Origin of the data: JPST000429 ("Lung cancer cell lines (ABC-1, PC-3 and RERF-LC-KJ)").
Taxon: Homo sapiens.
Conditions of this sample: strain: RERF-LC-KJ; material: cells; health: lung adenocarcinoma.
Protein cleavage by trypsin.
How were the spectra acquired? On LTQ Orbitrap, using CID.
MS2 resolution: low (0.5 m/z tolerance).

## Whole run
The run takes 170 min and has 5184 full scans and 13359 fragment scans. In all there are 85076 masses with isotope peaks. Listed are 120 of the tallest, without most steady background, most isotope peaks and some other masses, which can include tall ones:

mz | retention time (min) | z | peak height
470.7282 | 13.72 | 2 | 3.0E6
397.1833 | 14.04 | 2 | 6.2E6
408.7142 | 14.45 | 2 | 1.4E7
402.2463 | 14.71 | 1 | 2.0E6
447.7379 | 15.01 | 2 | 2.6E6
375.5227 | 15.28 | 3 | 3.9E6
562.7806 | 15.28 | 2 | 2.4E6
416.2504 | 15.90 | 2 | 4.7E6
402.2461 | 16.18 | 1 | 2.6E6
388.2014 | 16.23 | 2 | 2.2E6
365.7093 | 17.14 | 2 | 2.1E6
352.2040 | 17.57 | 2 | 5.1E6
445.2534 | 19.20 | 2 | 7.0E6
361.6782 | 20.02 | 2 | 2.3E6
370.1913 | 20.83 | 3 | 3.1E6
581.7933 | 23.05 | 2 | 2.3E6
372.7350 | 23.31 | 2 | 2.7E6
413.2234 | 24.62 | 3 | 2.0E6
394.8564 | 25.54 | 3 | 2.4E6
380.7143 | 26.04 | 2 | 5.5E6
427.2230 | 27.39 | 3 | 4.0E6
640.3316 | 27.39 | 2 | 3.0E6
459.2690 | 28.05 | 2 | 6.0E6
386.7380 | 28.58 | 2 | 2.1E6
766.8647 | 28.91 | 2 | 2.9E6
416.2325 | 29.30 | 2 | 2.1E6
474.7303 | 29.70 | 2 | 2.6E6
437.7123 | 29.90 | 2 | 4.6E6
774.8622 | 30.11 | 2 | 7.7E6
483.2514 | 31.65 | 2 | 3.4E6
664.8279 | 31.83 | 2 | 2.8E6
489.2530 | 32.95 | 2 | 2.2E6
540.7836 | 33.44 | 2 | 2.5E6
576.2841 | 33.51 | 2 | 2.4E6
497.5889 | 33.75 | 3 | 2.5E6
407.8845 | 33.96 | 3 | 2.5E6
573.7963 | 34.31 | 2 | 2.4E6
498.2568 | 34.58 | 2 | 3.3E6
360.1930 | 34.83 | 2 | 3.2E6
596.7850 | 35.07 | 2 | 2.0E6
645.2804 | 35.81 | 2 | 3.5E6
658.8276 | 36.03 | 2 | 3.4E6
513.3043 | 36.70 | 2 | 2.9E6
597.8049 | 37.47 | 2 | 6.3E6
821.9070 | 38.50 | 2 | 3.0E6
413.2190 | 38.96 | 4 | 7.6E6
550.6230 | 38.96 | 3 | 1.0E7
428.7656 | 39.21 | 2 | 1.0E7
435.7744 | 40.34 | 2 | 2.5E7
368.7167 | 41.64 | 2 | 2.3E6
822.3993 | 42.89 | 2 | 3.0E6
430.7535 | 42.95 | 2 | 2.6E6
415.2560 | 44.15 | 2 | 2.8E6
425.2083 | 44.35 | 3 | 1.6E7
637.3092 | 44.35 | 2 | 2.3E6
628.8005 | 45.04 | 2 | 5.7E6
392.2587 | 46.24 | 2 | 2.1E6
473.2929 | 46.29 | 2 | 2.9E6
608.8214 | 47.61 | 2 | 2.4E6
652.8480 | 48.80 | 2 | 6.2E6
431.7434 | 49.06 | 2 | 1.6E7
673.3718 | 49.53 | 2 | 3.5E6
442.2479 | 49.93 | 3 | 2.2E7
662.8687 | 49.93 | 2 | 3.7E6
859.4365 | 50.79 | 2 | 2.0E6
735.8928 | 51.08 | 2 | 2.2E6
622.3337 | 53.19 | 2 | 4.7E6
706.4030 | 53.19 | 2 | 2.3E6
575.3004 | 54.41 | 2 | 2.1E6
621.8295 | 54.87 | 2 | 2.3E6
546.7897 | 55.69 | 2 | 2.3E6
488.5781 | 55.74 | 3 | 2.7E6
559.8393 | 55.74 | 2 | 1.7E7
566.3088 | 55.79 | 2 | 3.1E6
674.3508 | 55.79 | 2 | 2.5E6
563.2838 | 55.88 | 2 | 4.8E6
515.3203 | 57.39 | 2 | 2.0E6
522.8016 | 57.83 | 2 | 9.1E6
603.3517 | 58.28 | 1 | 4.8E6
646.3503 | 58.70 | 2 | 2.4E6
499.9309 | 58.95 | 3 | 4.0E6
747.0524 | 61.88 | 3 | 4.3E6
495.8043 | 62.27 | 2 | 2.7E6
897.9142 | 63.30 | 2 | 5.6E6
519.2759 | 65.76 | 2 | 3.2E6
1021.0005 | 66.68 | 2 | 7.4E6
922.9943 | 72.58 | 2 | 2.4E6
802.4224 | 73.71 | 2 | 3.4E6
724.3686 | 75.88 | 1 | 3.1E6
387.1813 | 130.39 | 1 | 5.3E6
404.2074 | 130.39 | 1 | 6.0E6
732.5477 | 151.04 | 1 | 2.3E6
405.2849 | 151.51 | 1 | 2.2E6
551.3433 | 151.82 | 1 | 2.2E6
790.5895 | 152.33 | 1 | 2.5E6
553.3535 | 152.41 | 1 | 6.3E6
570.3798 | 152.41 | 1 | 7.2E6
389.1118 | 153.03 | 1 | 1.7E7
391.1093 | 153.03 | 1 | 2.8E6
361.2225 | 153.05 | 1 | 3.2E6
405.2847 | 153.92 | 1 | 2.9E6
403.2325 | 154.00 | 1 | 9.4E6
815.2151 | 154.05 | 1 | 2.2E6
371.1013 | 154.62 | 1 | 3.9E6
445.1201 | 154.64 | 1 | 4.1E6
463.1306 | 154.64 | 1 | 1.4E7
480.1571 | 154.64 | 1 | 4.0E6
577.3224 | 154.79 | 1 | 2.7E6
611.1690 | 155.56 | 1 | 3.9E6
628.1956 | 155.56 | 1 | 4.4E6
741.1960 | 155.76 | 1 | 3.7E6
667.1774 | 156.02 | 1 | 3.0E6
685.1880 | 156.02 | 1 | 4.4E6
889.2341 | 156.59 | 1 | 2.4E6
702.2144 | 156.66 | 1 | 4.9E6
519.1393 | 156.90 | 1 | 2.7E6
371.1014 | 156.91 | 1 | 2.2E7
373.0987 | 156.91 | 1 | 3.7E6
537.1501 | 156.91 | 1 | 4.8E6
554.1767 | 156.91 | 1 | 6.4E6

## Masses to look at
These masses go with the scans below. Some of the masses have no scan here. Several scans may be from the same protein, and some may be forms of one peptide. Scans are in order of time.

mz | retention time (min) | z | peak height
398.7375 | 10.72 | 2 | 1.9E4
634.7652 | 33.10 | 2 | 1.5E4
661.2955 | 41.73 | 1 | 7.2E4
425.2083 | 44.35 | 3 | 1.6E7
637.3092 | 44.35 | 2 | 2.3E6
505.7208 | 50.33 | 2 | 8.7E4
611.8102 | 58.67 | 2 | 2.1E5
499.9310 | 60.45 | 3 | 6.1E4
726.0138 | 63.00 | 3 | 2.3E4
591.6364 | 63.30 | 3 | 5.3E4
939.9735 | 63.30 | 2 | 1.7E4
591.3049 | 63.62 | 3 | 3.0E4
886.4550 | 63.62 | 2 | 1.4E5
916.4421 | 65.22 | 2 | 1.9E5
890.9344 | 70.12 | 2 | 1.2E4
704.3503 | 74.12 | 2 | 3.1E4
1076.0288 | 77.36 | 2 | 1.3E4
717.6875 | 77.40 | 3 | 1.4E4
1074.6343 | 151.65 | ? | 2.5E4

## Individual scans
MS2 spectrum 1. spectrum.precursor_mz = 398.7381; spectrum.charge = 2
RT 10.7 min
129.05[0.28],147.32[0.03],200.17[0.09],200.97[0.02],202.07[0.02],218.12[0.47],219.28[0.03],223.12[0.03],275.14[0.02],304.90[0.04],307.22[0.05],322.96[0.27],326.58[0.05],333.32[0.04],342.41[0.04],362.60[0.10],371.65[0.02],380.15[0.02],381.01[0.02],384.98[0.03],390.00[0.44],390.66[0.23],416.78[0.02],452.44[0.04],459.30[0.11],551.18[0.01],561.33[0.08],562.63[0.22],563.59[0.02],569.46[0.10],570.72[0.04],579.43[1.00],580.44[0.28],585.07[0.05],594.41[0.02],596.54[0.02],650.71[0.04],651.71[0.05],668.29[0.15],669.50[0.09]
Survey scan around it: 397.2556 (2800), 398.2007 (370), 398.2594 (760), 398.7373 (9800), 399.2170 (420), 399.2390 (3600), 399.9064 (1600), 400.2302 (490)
Ions assigned: 147.32 y1 | 218.12 y2 | 333.32 y3 | 569.46 y5 | 668.29 y6 | 579.43 b5 | 452.44 y4-18 | 561.33 b5-18 | 200.17 a2 or y2-18 | 390.00 prec-18^2 | 390.66 prec-17^2 | 580.44 b5 isotope
Peptide call: KVVHDAK
Chance of being right: 0.98
Protein: NmrA-like family domain-containing protein 1 (NMRAL1, Q9HBL8)

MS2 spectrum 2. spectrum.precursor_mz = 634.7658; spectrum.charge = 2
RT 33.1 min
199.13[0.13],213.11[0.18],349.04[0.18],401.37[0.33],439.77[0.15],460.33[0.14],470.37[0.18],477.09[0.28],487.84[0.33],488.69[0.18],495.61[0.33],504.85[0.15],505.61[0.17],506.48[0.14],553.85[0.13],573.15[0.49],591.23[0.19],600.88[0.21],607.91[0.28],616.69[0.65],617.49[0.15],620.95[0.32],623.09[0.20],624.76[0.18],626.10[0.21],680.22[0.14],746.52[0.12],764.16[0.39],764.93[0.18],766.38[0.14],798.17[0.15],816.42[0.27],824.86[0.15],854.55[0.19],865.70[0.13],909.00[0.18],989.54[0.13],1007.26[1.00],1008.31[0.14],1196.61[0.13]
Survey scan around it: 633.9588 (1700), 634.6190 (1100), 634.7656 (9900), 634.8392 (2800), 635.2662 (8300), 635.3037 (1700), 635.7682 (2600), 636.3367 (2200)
Ions assigned: 213.11 y2 | 401.37 y4 | 487.84 y5 | 764.16 y7 | 1007.26 y10 | 591.23 y11^2 | 349.04 b3 | 477.09 a5 | 1008.31 y10 isotope
Peptide call: SC[+71.0371]SGVEFSTSGH
Chance of being right: 0.70
Protein: Non-selective voltage-gated ion channel VDAC3 (VDAC3, Q9Y277), if the peptide is right

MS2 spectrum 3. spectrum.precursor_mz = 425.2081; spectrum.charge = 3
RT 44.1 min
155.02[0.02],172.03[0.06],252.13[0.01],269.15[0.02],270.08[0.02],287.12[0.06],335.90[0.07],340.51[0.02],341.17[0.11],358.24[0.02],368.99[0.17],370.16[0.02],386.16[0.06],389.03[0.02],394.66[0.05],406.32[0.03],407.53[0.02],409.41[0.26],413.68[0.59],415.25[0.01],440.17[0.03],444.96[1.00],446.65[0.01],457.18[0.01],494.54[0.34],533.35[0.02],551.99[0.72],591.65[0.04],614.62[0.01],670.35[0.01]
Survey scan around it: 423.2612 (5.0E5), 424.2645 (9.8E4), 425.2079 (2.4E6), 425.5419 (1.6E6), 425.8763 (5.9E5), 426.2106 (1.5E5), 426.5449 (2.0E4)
Ions assigned: 670.35 y5 | 335.90 y5^2 | 409.41 y6^2 | 494.54 y8^2 | 551.99 y9^2 | 172.03 b2 | 287.12 b3 | 457.18 b5 | 155.02 b2-17 | 269.15 b3-18 | 440.17 b5-17 | 358.24 a4 | 368.99 b4-17 or y3-17 | 444.96 y7^2 or b8^2
Peptide call: GNDVAFHFNPR
Chance of being right: 0.99
Protein: Galectin-3 (LGALS3, P17931)

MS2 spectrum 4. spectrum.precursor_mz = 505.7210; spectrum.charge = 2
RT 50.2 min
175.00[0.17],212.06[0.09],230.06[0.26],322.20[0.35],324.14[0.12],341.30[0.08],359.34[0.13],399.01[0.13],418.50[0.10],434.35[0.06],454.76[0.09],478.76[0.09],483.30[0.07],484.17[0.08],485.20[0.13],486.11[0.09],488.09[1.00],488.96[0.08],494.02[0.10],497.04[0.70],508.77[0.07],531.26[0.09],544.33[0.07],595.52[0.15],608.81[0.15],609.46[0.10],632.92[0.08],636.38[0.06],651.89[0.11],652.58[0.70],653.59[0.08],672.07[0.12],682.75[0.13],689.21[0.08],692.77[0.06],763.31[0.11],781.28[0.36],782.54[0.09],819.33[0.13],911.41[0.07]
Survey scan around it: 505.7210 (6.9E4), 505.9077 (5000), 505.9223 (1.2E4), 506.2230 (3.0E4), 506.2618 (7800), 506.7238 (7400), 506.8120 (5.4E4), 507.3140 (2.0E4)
Ions assigned: 175.00 y1 | 322.20 y2 | 595.52 y4 | 652.58 y5 | 781.28 y6 | 230.06 b2 | 359.34 b3 | 689.21 b6 | 763.31 y6-18 | 212.06 b2-18 | 341.30 b3-18 | 399.01 b4-17 | 485.20 b5-18 | 819.33 b7-17 | 497.04 prec-18^2 | 653.59 y5 isotope
Peptide call: DNEGSWFR
Chance of being right: 0.85
Protein: Protein NipSnap homolog 1 (NIPSNAP1, Q9BPW8)

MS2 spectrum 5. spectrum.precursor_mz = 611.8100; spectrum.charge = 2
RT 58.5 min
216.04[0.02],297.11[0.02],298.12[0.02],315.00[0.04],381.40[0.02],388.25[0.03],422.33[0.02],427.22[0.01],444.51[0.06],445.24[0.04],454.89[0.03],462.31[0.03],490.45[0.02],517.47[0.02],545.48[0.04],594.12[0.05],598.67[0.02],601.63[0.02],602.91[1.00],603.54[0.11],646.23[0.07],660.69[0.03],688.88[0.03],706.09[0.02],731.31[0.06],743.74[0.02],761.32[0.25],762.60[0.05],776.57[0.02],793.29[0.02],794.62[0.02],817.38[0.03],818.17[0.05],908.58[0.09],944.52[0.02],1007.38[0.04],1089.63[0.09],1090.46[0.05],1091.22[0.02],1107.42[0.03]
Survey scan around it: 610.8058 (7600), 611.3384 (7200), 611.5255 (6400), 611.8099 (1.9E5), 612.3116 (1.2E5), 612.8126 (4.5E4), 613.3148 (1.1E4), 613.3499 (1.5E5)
Ions assigned: 388.25 y4 | 761.32 y7 | 381.40 y7^2 | 908.58 y8 | 454.89 y8^2 | 1007.38 y9 | 216.04 b2 | 315.00 b3 | 462.31 b4 | 706.09 b6 | 1107.42 b10 | 646.23 y6-18 | 297.11 b3-18 | 445.24 b4-17 | 817.38 b7-18 | 818.17 b7-17 | 1089.63 b10-18 | 602.91 prec-18^2 | 603.54 prec-17^2
Peptide call: QSVFPFESGKP
Chance of being right: 0.99
Protein: Galectin-3 (LGALS3, P17931)

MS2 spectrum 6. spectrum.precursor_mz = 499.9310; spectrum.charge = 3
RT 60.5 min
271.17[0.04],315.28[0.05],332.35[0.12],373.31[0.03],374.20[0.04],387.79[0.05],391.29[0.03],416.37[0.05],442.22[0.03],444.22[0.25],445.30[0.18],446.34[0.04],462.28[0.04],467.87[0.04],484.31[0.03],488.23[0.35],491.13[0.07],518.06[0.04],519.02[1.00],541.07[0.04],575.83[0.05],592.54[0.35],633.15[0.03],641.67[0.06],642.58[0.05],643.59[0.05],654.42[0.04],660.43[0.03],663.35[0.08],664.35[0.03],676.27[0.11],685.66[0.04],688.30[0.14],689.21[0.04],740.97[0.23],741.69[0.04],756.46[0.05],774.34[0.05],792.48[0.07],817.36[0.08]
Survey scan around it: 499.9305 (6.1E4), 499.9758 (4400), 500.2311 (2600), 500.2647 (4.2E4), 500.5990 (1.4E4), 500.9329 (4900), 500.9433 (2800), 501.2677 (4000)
Compared with scan 5, the neutral mass is about 275.17 Da heavier. Recurring here: that scan's b3 and b4. Shifted by that mass, divided by the ion's charge: scan 5's y4 to 663.35 (y6 here), y7^2 to 519.02 (y9^2 here), y8^2 to 592.54 (y10^2 here).
Ions assigned: 391.29 y3 | 663.35 y6 | 332.35 y6^2 | 792.48 y7 | 519.02 y9^2 | 592.54 y10^2 | 315.28 b3 | 462.28 b4 | 444.22 b4-18 | 688.30 b6-18 | 676.27 b12^2 or y12-18^2 | 664.35 y6 isotope | 689.21 b6-18 isotope
Peptide call: QSVFPFESGKPFK
Chance of being right: 0.99
Protein: Galectin-3 (LGALS3, P17931)

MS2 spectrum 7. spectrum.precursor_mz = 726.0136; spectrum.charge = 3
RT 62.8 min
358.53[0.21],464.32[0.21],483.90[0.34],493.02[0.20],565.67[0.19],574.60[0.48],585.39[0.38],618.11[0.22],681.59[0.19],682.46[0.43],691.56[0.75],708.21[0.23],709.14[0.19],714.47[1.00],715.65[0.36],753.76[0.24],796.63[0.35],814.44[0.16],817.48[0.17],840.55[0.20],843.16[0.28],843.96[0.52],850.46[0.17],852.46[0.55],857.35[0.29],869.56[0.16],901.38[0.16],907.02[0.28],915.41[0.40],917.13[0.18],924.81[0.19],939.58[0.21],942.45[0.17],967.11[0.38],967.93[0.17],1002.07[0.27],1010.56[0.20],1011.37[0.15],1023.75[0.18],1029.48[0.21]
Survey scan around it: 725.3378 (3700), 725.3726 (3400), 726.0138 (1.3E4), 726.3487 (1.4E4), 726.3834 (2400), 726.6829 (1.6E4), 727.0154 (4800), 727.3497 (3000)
Ions assigned: 585.39 y6 | 814.44 y8 | 464.32 y9^2 | 493.02 y10^2 | 574.60 y11^2 | 618.11 y12^2 | 691.56 y13^2 | 852.46 y16^2 | 967.11 y18^2 | 942.45 b8 | 1029.48 b9 | 796.63 b14^2 | 924.81 b17^2 | 915.41 b17-18^2
Peptide call: GWNDPPQFSYGLQTQAGGPR
Chance of being right: 0.99
Protein: Steroid receptor RNA activator 1 (SRA1, Q9HD15)

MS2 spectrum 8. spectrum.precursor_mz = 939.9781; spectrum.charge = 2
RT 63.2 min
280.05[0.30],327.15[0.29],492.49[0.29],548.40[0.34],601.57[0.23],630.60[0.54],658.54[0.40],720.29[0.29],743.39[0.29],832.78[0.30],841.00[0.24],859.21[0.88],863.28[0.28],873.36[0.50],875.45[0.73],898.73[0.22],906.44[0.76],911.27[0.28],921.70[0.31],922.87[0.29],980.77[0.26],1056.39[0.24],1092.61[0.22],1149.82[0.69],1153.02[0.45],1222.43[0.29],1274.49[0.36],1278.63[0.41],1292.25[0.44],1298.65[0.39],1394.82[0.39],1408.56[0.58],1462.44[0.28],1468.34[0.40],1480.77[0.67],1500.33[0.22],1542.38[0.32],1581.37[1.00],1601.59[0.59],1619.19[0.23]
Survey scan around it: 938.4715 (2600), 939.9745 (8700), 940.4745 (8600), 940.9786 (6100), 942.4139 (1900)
Ions assigned: 906.44 y8 | 1149.82 y10 | 1278.63 y11 | 1480.77 y13 | 1581.37 y14 | 841.00 y15^2 | 280.05 b3-18 | 1274.49 b12-18 | 1601.59 b15-18
Peptide call: TPVTSDEDQGYVDLVIK
Chance of being right: 0.85
Protein: NADH-cytochrome b5 reductase 1 (CYB5R1, Q9UHQ9)

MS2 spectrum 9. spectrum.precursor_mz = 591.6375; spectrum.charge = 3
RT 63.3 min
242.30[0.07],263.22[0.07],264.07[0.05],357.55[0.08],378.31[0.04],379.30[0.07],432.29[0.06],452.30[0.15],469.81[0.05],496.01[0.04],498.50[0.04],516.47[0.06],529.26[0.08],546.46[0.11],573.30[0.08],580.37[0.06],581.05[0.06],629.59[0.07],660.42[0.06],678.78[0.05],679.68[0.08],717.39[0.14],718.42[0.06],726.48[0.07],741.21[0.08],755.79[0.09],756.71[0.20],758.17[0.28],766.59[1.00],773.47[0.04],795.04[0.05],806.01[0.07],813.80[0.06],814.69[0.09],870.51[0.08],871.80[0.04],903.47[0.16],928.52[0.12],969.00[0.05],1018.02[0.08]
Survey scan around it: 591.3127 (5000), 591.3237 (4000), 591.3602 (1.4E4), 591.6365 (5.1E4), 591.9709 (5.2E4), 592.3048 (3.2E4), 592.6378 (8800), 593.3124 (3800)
Ions assigned: 432.29 y3 | 546.46 y4 | 660.42 y5 | 717.39 y6 | 903.47 y7 | 452.30 y7^2 | 573.30 y9^2 | 766.59 y13^2 | 242.30 b2 | 870.51 b8 | 378.31 b4-18 | 379.30 b4-17 | 755.79 b13-18^2 or b13-17^2 | 718.42 y6 isotope
Peptide call: LKPGTMIEWGNNWAR
Chance of being right: 0.99
Protein: Protein NipSnap homolog 1 (NIPSNAP1, Q9BPW8)

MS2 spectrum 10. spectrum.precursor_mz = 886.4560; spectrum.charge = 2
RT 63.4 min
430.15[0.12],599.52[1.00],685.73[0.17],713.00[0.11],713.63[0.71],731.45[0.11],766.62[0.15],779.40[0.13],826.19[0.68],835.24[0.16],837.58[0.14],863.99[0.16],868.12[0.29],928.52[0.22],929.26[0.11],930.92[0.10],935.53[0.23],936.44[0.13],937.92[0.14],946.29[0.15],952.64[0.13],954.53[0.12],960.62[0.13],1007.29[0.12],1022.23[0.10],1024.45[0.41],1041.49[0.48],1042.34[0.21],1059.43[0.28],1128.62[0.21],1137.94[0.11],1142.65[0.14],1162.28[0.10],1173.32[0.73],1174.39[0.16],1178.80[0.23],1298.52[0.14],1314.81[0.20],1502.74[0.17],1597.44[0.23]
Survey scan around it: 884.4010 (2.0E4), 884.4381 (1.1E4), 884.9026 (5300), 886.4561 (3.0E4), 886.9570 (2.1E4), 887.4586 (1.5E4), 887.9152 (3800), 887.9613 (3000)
Ions assigned: 599.52 y5 | 826.19 y7 | 954.53 y8 | 1041.49 y9 | 1128.62 y10 | 1314.81 y11 | 779.40 y13^2 | 731.45 b6 | 946.29 b8 | 1059.43 b9 | 1173.32 b10 | 1024.45 y9-17 | 929.26 b8-17 | 430.15 a4 | 713.63 y6 or y12-18^2 | 1042.34 y9 isotope | 1174.39 b10 isotope
Peptide call: TLNEWSSQINPDLVR
Chance of being right: 0.99
Protein: Glutamate--cysteine ligase regulatory subunit (GCLM, P48507)

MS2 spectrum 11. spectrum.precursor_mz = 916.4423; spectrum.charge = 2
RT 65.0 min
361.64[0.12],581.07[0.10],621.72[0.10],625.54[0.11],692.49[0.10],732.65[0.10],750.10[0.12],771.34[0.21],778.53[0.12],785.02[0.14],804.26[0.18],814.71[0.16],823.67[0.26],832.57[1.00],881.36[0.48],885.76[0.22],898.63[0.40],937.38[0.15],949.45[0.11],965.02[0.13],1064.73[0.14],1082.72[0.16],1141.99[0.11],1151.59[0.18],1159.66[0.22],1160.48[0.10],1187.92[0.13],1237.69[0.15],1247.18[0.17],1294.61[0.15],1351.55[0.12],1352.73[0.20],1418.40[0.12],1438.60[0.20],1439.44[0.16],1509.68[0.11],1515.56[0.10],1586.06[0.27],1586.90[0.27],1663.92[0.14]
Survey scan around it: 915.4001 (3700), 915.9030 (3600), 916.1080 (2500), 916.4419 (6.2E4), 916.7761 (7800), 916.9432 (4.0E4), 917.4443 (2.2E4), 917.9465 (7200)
Ions assigned: 1082.72 y9 | 750.10 y13^2 or b7
Peptide call: SFVSISEATDC[+71.0371]LVDFK
Chance of being right: 0.60
Protein: BRCA1-A complex subunit RAP80 (UIMC1, Q96RL1), if the peptide is right

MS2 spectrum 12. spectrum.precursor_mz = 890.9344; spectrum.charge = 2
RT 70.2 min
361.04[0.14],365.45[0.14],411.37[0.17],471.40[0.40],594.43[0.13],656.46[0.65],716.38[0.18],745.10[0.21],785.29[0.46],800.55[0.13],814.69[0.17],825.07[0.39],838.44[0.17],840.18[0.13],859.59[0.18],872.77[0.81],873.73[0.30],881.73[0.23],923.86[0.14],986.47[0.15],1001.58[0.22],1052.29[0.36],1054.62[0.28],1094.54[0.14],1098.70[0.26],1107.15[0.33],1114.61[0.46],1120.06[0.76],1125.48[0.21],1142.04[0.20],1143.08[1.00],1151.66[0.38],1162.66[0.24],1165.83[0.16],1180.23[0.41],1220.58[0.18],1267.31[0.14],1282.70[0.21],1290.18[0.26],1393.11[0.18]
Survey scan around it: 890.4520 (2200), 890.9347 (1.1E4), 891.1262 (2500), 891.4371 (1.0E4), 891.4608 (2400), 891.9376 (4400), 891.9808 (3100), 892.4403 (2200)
Ions assigned: 361.04 y2 | 656.46 y5 | 785.29 y6 | 872.77 y7 | 1001.58 y8 | 1125.48 b10 | 411.37 a4 | 873.73 y7 isotope
Peptide call: SM(ox)GFLVEESEPVVWR
Chance of being right: 0.65
Protein: Iron-sulfur cluster transfer protein NUBPL (NUBPL, Q8TB37), if the peptide is right

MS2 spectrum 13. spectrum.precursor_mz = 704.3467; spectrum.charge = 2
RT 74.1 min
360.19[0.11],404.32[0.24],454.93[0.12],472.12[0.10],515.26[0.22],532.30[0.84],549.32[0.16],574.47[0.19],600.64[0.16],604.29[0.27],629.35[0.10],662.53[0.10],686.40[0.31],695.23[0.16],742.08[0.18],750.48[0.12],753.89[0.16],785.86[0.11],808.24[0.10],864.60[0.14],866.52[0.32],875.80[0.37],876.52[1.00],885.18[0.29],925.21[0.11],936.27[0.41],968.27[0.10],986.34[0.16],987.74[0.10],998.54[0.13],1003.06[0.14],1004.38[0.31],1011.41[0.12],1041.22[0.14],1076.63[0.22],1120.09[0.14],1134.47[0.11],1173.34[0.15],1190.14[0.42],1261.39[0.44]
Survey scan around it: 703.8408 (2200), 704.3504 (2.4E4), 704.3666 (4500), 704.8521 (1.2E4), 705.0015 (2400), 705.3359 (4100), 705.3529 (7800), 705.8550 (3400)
Ions assigned: 404.32 y3 | 532.30 y4 | 808.24 y6 | 936.27 y7 | 472.12 b4 | 876.52 b7 | 1004.38 b8 | 1261.39 b10 | 986.34 b8-18 | 1173.34 b9-17
Peptide call: TQLEQLYQWAQ
Chance of being right: 0.90
Protein: Glutamate--cysteine ligase regulatory subunit (GCLM, P48507)

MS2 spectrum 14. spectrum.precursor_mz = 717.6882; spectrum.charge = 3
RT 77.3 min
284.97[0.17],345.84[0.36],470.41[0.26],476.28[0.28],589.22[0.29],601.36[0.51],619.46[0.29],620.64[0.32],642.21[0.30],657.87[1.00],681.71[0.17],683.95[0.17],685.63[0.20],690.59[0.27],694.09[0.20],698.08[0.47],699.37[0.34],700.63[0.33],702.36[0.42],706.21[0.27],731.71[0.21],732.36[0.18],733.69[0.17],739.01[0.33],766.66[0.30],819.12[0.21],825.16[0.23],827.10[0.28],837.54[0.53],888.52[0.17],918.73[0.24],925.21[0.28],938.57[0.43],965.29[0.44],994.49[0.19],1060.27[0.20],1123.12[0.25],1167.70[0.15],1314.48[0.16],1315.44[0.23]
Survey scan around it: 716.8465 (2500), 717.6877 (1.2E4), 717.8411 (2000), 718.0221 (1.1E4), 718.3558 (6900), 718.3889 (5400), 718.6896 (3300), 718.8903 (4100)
Ions assigned: 619.46 y5 | 690.59 y6 | 345.84 y6^2 | 837.54 y7 | 601.36 b10^2 | 657.87 b11^2 | 731.71 b12^2 | 938.57 b16^2 | 683.95 y11-18^2
Peptide call: VPEDPTQC[+71.0371]FLLFANQTEK
Chance of being right: 0.60
Protein: NADH-cytochrome b5 reductase 1 (CYB5R1, Q9UHQ9), if the peptide is right

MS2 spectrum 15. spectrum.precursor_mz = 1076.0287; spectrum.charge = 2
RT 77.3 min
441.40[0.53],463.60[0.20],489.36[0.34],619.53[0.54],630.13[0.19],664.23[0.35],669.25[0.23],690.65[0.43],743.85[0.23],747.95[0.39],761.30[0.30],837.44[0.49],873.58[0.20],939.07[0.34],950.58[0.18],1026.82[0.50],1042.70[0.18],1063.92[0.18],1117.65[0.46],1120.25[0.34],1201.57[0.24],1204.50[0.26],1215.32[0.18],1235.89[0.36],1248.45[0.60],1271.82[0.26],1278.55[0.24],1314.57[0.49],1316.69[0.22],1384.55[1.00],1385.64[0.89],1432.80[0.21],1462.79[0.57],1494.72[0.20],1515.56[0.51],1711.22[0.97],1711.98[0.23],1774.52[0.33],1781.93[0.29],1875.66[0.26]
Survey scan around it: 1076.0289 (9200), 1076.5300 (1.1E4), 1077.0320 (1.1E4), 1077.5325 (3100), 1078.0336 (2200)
Ions assigned: 619.53 y5 | 690.65 y6 | 837.44 y7 | 950.58 y8 | 1384.55 y11 | 1711.22 y14 | 1026.82 y17^2 | 441.40 b4 | 1201.57 b10 | 1314.57 b11 | 1875.66 b16 | 1494.72 y12-18 | 1385.64 y11 isotope
Peptide call: VPEDPTQC[+71.0371]FLLFANQTEK
Chance of being right: 0.90
Protein: NADH-cytochrome b5 reductase 1 (CYB5R1, Q9UHQ9)

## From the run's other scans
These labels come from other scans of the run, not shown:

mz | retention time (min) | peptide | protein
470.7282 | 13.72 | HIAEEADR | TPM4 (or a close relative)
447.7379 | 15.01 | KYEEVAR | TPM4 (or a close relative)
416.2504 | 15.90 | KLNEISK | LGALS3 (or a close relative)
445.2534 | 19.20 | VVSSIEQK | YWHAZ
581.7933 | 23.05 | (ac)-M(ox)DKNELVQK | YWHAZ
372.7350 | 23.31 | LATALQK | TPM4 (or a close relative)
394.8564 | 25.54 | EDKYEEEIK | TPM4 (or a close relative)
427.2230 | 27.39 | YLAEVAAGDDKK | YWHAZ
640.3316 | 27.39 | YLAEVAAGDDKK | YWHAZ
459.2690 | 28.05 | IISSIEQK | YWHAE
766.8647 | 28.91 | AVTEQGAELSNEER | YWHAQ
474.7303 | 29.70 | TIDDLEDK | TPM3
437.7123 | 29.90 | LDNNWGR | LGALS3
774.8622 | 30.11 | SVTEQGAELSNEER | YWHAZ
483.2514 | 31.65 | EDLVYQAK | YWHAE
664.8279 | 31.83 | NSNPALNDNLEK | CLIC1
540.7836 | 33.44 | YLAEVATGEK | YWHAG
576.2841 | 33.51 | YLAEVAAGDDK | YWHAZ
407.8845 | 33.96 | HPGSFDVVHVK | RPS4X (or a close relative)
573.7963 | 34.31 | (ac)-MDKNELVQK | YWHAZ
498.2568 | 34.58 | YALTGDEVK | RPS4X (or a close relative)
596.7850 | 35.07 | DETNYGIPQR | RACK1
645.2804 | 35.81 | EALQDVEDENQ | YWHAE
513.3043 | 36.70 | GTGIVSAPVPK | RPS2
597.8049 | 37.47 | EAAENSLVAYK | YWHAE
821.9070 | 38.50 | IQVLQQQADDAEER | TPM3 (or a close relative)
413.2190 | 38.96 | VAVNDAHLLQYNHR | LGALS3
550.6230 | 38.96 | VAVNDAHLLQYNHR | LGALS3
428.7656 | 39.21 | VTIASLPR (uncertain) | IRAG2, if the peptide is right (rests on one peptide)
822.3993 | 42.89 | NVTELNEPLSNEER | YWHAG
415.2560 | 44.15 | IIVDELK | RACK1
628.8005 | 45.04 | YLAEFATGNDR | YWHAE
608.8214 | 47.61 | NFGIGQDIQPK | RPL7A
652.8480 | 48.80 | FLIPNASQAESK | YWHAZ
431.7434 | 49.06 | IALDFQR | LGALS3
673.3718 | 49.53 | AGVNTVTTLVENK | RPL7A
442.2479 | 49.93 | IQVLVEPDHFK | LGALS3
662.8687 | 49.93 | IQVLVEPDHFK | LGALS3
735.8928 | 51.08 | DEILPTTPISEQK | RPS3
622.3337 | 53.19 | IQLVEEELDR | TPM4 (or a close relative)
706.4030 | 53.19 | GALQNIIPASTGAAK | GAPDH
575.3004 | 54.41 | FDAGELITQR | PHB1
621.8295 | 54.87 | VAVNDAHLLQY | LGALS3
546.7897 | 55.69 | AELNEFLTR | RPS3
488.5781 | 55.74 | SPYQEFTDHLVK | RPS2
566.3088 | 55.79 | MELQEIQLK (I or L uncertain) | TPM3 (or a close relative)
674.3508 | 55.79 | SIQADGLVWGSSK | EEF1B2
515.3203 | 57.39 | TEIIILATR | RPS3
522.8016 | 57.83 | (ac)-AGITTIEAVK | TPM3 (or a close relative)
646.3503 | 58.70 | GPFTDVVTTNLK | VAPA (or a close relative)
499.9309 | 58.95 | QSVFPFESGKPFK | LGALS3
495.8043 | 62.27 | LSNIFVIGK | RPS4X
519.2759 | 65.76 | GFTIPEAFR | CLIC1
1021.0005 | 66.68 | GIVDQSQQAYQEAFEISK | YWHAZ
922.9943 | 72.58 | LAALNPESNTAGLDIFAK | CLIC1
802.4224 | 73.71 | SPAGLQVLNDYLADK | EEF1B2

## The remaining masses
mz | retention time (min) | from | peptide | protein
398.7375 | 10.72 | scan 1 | KVVHDAK | NMRAL1
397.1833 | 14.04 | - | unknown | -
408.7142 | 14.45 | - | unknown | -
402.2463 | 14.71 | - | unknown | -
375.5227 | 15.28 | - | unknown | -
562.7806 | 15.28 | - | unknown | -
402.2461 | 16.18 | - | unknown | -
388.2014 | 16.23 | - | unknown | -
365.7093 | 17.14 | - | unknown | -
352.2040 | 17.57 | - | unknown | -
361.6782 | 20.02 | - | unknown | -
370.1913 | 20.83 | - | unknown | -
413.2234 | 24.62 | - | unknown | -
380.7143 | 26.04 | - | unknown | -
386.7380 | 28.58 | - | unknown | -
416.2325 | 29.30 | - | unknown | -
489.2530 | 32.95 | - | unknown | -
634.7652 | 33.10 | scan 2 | SC[+71.0371]SGVEFSTSGH (uncertain) | VDAC3, if the peptide is right
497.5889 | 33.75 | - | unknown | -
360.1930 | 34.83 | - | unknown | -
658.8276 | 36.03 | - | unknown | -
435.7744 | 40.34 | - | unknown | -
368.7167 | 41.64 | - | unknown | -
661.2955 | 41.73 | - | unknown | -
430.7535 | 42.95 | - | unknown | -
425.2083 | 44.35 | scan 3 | GNDVAFHFNPR | LGALS3
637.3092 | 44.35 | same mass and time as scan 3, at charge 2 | GNDVAFHFNPR | LGALS3
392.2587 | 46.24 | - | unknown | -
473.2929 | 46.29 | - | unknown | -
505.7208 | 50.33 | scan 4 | DNEGSWFR | NIPSNAP1
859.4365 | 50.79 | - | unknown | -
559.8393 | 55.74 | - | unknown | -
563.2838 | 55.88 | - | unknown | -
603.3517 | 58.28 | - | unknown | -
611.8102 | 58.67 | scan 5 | QSVFPFESGKP | LGALS3
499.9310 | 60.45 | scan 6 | QSVFPFESGKPFK | LGALS3
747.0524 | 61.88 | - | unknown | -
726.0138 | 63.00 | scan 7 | GWNDPPQFSYGLQTQAGGPR | SRA1
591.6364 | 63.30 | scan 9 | LKPGTMIEWGNNWAR | NIPSNAP1
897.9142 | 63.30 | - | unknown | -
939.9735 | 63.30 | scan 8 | TPVTSDEDQGYVDLVIK | CYB5R1
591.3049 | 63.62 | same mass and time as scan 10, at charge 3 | TLNEWSSQINPDLVR | GCLM
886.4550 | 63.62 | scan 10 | TLNEWSSQINPDLVR | GCLM
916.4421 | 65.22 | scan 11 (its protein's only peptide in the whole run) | SFVSISEATDC[+71.0371]LVDFK (uncertain) | UIMC1, if the peptide is right (rests on one peptide)
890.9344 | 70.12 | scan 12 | SM(ox)GFLVEESEPVVWR (uncertain) | NUBPL, if the peptide is right
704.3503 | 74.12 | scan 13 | TQLEQLYQWAQ | GCLM
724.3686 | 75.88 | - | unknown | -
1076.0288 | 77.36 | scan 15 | VPEDPTQC[+71.0371]FLLFANQTEK | CYB5R1
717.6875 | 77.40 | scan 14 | VPEDPTQC[+71.0371]FLLFANQTEK (uncertain) | CYB5R1, if the peptide is right
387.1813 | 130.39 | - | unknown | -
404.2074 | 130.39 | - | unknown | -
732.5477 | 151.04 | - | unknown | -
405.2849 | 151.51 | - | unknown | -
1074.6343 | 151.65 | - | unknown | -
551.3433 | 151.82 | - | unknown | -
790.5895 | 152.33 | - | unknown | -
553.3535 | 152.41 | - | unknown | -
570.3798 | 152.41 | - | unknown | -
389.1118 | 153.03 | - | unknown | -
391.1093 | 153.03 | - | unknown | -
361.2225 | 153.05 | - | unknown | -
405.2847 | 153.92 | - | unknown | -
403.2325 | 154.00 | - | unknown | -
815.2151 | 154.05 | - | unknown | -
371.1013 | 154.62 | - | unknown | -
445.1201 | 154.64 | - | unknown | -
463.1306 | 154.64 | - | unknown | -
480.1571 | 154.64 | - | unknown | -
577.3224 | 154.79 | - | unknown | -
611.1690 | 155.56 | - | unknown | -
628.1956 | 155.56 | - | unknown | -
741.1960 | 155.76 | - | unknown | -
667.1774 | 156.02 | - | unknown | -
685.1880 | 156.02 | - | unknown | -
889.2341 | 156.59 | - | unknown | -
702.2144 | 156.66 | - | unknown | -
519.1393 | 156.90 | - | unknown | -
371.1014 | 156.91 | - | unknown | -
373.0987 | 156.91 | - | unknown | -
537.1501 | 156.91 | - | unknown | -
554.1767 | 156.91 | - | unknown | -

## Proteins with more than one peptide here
- Scans 3, 5 and 6: 3 peptides of Galectin-3 (LGALS3, P17931). These scans cover residues 152-162 and 187-199 of its 250 residues.
- Scans 4 and 9: 2 peptides of Protein NipSnap homolog 1 (NIPSNAP1, Q9BPW8). These scans cover residues 38-45 and 192-206 of its 284 residues.
- Scans 8 and 15: 2 peptides of NADH-cytochrome b5 reductase 1 (CYB5R1, Q9UHQ9). These scans cover residues 99-115 and 201-218 of its 305 residues. Scan 14 may belong here too.
- Scans 10 and 13: 2 peptides of Glutamate--cysteine ligase regulatory subunit (GCLM, P48507). These scans cover residues 50-64 and 170-180 of its 274 residues.